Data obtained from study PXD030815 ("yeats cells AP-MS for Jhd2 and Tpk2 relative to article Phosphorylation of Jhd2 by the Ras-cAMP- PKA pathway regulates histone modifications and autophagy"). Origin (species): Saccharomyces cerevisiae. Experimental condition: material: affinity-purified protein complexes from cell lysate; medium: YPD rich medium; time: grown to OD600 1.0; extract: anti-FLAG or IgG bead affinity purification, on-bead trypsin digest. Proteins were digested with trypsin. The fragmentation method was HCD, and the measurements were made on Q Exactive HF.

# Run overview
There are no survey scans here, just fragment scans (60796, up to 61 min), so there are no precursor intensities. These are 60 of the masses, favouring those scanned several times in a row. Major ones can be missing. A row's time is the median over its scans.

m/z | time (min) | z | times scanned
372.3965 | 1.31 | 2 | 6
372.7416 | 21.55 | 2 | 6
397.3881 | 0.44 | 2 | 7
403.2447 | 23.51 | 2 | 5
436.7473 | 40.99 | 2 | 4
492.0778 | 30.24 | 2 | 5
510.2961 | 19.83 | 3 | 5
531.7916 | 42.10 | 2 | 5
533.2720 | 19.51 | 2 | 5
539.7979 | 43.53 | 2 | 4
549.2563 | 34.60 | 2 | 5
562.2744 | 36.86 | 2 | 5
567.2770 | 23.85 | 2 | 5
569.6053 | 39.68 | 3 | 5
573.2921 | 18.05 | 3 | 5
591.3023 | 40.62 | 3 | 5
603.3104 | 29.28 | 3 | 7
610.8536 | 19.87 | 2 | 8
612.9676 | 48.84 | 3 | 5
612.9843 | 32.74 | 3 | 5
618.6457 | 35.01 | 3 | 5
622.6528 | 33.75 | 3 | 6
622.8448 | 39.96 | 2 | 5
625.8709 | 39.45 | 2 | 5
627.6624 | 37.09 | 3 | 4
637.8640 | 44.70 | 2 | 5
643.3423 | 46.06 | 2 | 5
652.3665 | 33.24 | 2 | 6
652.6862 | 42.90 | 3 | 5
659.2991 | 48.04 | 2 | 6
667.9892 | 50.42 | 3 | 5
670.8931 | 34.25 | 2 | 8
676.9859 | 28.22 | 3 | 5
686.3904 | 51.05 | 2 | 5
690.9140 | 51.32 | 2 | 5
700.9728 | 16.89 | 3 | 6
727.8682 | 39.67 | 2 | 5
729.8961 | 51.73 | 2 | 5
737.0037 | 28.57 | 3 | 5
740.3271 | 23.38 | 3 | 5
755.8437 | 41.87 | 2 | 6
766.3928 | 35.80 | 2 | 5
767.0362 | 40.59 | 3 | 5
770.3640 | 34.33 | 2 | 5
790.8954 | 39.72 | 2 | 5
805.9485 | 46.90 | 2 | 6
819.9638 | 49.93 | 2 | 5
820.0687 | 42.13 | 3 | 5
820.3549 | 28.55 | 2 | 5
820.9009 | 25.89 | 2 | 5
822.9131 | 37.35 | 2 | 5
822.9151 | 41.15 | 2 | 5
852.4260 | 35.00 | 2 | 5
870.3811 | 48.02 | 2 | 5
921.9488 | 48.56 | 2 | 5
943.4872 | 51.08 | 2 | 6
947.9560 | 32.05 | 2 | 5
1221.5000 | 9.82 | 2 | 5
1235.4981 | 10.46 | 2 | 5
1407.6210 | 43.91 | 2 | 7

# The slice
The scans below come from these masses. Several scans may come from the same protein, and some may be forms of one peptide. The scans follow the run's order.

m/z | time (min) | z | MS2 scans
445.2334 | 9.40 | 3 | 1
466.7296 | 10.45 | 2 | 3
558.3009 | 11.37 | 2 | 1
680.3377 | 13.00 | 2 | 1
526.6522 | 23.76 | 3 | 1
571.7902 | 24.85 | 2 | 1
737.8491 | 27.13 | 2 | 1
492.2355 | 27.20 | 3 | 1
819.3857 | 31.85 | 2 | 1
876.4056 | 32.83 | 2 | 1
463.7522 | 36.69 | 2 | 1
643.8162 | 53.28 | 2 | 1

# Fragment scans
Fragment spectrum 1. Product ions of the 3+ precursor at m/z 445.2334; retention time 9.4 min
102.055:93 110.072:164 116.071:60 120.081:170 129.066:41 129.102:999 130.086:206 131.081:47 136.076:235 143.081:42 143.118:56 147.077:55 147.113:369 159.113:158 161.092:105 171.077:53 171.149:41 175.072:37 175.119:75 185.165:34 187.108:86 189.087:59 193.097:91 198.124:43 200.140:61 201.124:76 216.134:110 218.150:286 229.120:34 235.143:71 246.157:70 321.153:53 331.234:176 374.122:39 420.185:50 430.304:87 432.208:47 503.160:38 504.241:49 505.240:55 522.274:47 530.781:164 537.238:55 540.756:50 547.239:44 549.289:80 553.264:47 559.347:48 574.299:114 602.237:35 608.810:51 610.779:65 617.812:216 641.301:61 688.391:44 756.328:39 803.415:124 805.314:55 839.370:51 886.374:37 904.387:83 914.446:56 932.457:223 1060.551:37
Labelled peaks:
m/z 102.055: Imm-E
m/z 129.102: y1-H2O
m/z 130.086: y1-NH3
m/z 147.077: SS-CO internal
m/z 147.113: y1
m/z 159.113: a2
m/z 175.072: SS internal
m/z 187.108: b2
m/z 198.124: SK-H2O internal
m/z 200.140: y2-H2O
m/z 201.124: y2-NH3
m/z 216.134: SK internal
m/z 218.150: y2
m/z 229.120: EV internal
m/z 331.234: y3
m/z 374.122: EDE internal
m/z 430.304: y4
m/z 432.208: SSKE internal
m/z 503.160: EDEE internal
m/z 530.781: y9^2+
m/z 559.347: y5
m/z 574.299: y10^2+
m/z 608.810: y11-H2O^2+
m/z 617.812: y11^2+
m/z 688.391: y6
m/z 803.415: y7
m/z 886.374: b8-H2O
m/z 904.387: b8
m/z 914.446: y8-H2O
m/z 932.457: y8
m/z 1060.551: y9
Plausible peptides: {"VSSKEDEEVLAK": "99%"}

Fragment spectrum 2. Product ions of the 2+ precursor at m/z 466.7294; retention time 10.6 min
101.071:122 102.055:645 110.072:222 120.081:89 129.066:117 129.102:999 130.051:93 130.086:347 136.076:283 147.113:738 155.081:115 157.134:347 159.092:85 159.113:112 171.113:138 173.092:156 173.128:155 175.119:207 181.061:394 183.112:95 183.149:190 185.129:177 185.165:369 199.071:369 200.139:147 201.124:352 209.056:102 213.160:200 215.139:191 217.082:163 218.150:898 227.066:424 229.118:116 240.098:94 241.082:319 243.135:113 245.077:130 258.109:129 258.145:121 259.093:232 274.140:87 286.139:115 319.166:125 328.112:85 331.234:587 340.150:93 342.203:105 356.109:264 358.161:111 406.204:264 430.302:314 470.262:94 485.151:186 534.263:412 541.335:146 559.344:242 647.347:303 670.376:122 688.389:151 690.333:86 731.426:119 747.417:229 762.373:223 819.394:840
Compared with scan 1, the neutral mass is about 401.23 Da lighter. The peaks in common include scan 1's y1, y2, y3, y4, y5 and y6.
Labelled peaks:
m/z 102.055: a1
m/z 129.102: y1-H2O
m/z 130.086: y1-NH3
m/z 147.113: y1
m/z 200.139: y2-H2O
m/z 201.124: y2-NH3
m/z 217.082: a2
m/z 218.150: y2
m/z 227.066: b2-H2O
m/z 245.077: b2
m/z 331.234: y3
m/z 340.150: EEV-H2O internal
m/z 342.203: EVL internal
m/z 356.109: b3-H2O
m/z 358.161: EEV internal
m/z 430.302: y4
m/z 485.151: b4-H2O
m/z 541.335: y5-H2O
m/z 559.344: y5
m/z 670.376: y6-H2O
m/z 688.389: y6
Plausible peptides: {"EDEEVLAK": "90%"}

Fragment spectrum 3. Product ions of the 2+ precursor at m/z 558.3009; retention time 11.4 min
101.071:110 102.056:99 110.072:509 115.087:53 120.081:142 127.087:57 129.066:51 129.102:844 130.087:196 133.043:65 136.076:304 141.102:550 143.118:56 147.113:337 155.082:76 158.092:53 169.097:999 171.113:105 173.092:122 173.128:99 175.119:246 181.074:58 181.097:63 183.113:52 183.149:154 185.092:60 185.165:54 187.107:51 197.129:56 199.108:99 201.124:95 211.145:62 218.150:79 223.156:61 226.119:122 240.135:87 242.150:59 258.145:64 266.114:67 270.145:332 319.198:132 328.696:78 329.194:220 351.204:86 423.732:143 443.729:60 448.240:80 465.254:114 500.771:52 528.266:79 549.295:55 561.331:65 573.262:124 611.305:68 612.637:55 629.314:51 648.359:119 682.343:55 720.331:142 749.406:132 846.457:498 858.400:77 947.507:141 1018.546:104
Labelled peaks:
m/z 102.056: Imm-E
m/z 129.102: y1-H2O
m/z 130.087: y1-NH3
m/z 141.102: a2
m/z 147.113: y1
m/z 155.082: AT-H2O internal
m/z 169.097: b2
m/z 171.113: TP-CO internal
m/z 173.092: AT internal
m/z 181.097: TP-H2O internal
m/z 199.108: TP internal
m/z 201.124: y2-NH3
m/z 218.150: y2
m/z 242.150: a3
m/z 270.145: b3
m/z 319.198: y3
m/z 423.732: y8^2+
m/z 448.240: y4
m/z 465.254: y9-H2O^2+
m/z 500.771: y10-H2O^2+
m/z 528.266: PTSLE internal
m/z 549.295: precursor-H2O^2+
m/z 561.331: y5
m/z 629.314: PTSLET internal
m/z 648.359: y6
m/z 749.406: y7
m/z 846.457: y8
m/z 947.507: y9
m/z 1018.546: y10
Plausible peptides: {"PATPTSLETAK": "99%"}

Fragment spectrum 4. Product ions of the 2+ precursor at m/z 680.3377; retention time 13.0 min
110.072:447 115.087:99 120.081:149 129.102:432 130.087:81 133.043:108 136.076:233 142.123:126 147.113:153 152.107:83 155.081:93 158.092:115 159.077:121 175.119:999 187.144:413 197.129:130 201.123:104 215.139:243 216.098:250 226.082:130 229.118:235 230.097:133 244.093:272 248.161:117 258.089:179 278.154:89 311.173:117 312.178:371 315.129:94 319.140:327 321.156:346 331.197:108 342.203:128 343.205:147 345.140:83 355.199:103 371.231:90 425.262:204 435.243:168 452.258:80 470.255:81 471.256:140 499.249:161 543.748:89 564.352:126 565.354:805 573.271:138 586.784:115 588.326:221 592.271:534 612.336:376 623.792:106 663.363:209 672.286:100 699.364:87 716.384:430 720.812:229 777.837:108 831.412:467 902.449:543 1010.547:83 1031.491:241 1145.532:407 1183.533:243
Labelled peaks:
m/z 110.072: Imm-H
m/z 136.076: Imm-Y
m/z 158.092: y1-NH3
m/z 175.119: y1
m/z 187.144: a2
m/z 197.129: b2-H2O
m/z 215.139: b2
m/z 216.098: TN internal
m/z 226.082: NE-H2O internal
m/z 244.093: NE internal
m/z 311.173: b3-H2O
m/z 312.178: y2
m/z 315.129: NEA internal
m/z 345.140: TNE internal
m/z 425.262: y3
m/z 573.271: y9^2+
m/z 588.326: y4
m/z 623.792: y10^2+
m/z 699.364: y5-NH3
m/z 716.384: y5
m/z 831.412: y6
m/z 902.449: y7
m/z 1031.491: y8
m/z 1145.532: y9
Plausible peptides: {"LTNEADQYLHR": "99%"}

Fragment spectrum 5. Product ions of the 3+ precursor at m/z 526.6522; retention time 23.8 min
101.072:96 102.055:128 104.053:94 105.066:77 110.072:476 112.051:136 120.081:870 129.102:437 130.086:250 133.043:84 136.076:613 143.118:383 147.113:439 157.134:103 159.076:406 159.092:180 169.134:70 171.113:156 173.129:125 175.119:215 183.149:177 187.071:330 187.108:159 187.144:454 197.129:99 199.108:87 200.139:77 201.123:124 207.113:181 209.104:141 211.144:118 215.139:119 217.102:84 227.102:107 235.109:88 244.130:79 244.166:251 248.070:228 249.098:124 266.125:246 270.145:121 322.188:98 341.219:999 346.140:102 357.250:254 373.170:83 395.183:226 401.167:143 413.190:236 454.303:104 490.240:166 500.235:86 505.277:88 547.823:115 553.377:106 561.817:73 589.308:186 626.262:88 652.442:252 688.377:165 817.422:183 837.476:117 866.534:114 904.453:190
Labelled peaks:
m/z 102.055: Imm-E
m/z 110.072: Imm-H
m/z 129.102: y1-H2O
m/z 130.086: y1-NH3
m/z 136.076: Imm-Y
m/z 143.118: a2
m/z 147.113: y1
m/z 171.113: b2
m/z 322.188: IAH internal
m/z 357.250: y3
m/z 505.277: b9^2+
m/z 561.817: b10^2+
Plausible peptides: {"GIAHIKPEYIVPLK": "90%"}

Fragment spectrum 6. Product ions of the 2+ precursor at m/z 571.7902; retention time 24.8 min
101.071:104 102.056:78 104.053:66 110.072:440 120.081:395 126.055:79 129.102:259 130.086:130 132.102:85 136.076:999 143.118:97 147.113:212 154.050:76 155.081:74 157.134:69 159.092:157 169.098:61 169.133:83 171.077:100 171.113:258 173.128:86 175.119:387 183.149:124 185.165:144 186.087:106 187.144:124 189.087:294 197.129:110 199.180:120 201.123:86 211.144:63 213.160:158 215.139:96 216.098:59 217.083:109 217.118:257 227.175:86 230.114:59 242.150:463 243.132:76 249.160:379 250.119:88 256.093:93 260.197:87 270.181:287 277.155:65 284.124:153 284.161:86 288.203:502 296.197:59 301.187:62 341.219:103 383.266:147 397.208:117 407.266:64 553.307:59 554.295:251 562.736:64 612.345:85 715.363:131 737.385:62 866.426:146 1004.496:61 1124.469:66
Labelled peaks:
m/z 101.071: Imm-Q
m/z 102.056: Imm-E
m/z 120.081: Imm-F
m/z 129.102: y1-H2O
m/z 130.086: y1-NH3
m/z 136.076: Imm-Y
m/z 147.113: y1
m/z 249.160: a2
m/z 260.197: y2
m/z 277.155: b2
m/z 407.266: y3
m/z 737.385: y6
m/z 866.426: y7
Plausible peptides: {"YLEDSQFLK": "80%"}

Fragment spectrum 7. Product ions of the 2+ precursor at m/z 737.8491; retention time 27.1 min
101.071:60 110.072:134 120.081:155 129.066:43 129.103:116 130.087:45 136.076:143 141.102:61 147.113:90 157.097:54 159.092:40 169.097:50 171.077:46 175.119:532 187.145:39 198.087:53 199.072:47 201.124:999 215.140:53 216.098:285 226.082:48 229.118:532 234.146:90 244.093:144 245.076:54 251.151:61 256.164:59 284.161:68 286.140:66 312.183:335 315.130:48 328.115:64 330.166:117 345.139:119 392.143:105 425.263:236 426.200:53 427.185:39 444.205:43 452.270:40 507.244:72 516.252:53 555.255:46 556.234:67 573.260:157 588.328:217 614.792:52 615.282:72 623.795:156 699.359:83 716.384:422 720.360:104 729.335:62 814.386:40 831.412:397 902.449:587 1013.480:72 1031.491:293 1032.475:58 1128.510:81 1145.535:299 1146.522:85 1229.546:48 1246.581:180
Against scan 4, the neutral mass is about 115.02 Da heavier. Shared peaks include scan 4's y3, y4, y5, y6, y7, y8, y9 and y10^2+. Shifted by that mass: that scan's b2 to 330.166 (b3 here).
Labelled peaks:
m/z 101.071: Imm-Q
m/z 110.072: Imm-H
m/z 136.076: Imm-Y
m/z 175.119: y1
m/z 187.145: LT-CO internal
m/z 198.087: TN-H2O internal
m/z 201.124: a2
m/z 215.140: LT internal
m/z 216.098: TN internal
m/z 226.082: NE-H2O internal
m/z 229.118: b2
m/z 244.093: NE internal
m/z 251.151: LH internal
m/z 315.130: NEA internal
m/z 330.166: b3
m/z 345.139: TNE internal
m/z 425.263: y3
m/z 426.200: b4-H2O
m/z 427.185: b4-NH3
m/z 444.205: b4
m/z 507.244: y8-H2O^2+
m/z 516.252: y8^2+
m/z 588.328: y4
m/z 614.792: y10-H2O^2+
m/z 615.282: y10-NH3^2+
m/z 623.795: y10^2+
m/z 699.359: y5-NH3
m/z 716.384: y5
m/z 729.335: precursor-NH3^2+
m/z 814.386: y6-NH3
m/z 831.412: y6
m/z 902.449: y7
m/z 1013.480: y8-H2O
m/z 1031.491: y8
m/z 1128.510: y9-NH3
m/z 1145.535: y9
m/z 1229.546: y10-NH3
m/z 1246.581: y10
Plausible peptides: {"DLTNEADQYLHR": "99%"}

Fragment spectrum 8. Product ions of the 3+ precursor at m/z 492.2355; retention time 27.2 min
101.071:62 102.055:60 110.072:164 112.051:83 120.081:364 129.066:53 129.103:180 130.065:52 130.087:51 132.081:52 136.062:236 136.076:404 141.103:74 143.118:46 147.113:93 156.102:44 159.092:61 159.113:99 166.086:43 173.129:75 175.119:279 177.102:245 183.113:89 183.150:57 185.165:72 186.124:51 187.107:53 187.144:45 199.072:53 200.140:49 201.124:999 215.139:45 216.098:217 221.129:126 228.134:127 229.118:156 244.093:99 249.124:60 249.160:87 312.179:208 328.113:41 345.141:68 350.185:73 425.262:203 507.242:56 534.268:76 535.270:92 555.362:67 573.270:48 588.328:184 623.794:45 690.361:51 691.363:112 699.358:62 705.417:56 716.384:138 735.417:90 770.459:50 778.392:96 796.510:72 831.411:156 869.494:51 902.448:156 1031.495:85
Same neutral mass as scan 7, in a different charge state and at about the same time. Recurring here: that scan's y1, y3, y4, y5, y6, y7, y8 and y10^2+.
Labelled peaks:
m/z 101.071: Imm-Q
m/z 102.055: Imm-E
m/z 110.072: Imm-H
m/z 136.076: Imm-Y
m/z 175.119: y1
m/z 187.144: LT-CO internal
m/z 201.124: a2
m/z 215.139: LT internal
m/z 216.098: TN internal
m/z 229.118: b2
m/z 244.093: NE internal
m/z 312.179: y2
m/z 345.141: TNE internal
m/z 350.185: y5-NH3^2+
m/z 425.262: y3
m/z 507.242: y8-H2O^2+
m/z 573.270: y9^2+
m/z 588.328: y4
m/z 623.794: y10^2+
m/z 699.358: y5-NH3
m/z 716.384: y5
m/z 831.411: y6
m/z 902.448: y7
m/z 1031.495: y8
Plausible peptides: {"DLTNEADQYLHR": "99%"}

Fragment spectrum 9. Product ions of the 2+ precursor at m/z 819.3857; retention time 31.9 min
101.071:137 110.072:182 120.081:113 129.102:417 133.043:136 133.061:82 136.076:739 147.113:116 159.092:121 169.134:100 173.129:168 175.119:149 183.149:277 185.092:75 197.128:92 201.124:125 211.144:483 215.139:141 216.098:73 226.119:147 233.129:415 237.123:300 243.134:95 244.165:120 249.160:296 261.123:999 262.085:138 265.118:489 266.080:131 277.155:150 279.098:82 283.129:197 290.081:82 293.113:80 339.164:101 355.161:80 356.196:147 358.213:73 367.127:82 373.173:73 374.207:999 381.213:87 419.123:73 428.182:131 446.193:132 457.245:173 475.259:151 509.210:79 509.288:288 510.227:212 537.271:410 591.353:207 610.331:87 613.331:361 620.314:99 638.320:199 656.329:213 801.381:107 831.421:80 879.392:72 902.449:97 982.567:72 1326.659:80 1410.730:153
Labelled peaks:
m/z 101.071: Imm-Q
m/z 110.072: Imm-H
m/z 136.076: Imm-Y
m/z 175.119: y1
m/z 279.098: b2
m/z 831.421: y6
m/z 902.449: y7
Plausible peptides: {"YDLTNEADQYLHR": "30%"}

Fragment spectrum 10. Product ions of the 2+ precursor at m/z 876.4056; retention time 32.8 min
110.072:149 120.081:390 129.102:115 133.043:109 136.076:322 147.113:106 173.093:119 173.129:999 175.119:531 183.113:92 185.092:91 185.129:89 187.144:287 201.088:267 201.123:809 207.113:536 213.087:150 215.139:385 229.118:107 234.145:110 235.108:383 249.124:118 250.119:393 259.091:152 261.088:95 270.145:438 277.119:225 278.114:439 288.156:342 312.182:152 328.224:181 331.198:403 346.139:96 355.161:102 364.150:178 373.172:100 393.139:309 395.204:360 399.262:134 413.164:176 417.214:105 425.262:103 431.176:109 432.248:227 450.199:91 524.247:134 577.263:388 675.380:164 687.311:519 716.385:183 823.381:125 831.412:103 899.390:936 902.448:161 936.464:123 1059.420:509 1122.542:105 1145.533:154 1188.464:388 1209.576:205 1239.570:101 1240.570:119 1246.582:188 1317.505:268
Relative to scan 8, this peptide measures about 277.11 Da heavier. The peaks in common include that scan's y1, y2, y3, y5, y6 and y7.
Labelled peaks:
m/z 110.072: Imm-H
m/z 136.076: Imm-Y
m/z 175.119: y1
m/z 250.119: a2
m/z 261.088: b2-NH3
m/z 278.114: b2
m/z 312.182: y2
m/z 393.139: b3
m/z 425.262: y3
m/z 716.385: y5
m/z 831.412: y6
m/z 902.448: y7
m/z 1145.533: y9
m/z 1246.582: y10
Plausible peptides: {"NYDLTNEADQYLHR": "99%"}

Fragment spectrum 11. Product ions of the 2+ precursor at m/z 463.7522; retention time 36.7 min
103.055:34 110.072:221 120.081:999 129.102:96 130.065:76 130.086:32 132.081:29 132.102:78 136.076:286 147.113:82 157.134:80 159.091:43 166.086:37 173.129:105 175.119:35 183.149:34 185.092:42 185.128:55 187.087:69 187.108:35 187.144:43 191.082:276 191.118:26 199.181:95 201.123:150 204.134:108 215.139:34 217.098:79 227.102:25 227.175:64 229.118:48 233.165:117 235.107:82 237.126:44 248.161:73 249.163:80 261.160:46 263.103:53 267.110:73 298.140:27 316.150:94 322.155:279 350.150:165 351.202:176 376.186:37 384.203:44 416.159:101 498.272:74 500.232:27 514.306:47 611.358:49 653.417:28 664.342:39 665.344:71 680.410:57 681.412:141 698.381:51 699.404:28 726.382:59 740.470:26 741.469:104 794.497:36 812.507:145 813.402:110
Labelled peaks:
m/z 120.081: Imm-F
m/z 129.102: y1-H2O
m/z 130.086: y1-NH3
m/z 147.113: y1
m/z 173.129: a2
m/z 187.108: y2-NH3
m/z 201.123: b2
m/z 204.134: y2
m/z 298.140: b3-H2O
m/z 316.150: b3
m/z 351.202: y3
m/z 376.186: DLF internal
m/z 498.272: y4
m/z 611.358: y5
m/z 726.382: y6
Plausible peptides: {"LSDLFFGK": "99%"}

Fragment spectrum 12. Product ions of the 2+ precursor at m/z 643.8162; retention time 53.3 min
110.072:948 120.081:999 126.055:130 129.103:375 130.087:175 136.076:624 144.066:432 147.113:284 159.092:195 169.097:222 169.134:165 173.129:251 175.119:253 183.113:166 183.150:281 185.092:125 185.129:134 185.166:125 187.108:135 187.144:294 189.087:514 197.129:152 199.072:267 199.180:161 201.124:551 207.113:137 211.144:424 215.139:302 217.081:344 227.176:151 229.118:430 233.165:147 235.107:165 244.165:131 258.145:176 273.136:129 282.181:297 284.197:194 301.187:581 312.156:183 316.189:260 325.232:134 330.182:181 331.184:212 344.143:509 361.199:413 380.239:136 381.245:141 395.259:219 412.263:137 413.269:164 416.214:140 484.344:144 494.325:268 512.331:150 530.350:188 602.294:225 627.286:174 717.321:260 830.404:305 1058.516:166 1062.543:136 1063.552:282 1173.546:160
Labelled peaks:
m/z 129.103: y1-H2O
m/z 130.087: y1-NH3
m/z 147.113: y1
m/z 159.092: Imm-W
m/z 201.124: a2
m/z 229.118: b2
m/z 244.165: y2
m/z 301.187: y3
m/z 344.143: b3
m/z 416.214: y4
m/z 602.294: y5
m/z 717.321: y6
m/z 830.404: y7
m/z 1058.516: y9
m/z 1173.546: y10
Plausible peptides: {"IDDLLDWDGPK": "99%"}

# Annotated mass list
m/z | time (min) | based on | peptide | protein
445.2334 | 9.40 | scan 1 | VSSKEDEEVLAK | SUB2
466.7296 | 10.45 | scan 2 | EDEEVLAK | SUB2
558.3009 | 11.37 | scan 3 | PATPTSLETAK | ARO4
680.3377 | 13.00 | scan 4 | LTNEADQYLHR | SUB2
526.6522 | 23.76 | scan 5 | GIAHIKPEYIVPLK | DUS3
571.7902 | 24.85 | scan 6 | YLEDSQFLK (uncertain) | ENT5, if the peptide is right
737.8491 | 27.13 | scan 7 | DLTNEADQYLHR | SUB2
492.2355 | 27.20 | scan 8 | DLTNEADQYLHR | SUB2
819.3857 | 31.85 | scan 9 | YDLTNEADQYLHR (only a guess) | SUB2, if the peptide is right
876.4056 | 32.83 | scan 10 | NYDLTNEADQYLHR | SUB2
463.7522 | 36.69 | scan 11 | LSDLFFGK | DUS3
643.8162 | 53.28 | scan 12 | IDDLLDWDGPK | ENT5

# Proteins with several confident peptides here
- Scans 1, 2, 4, 7, 8 and 10: 5 peptides of ATP-dependent RNA helicase SUB2 (SUB2, Q07478). These scans cover residues 380-393 and 410-421 of its 446 residues. Scan 9 may belong here too.
- Scans 5 and 11: 2 peptides of tRNA-dihydrouridine(47) synthase [NAD(P)(+)] (DUS3, Q06053). These scans cover residues 28-41 and 640-647 of its 668 residues.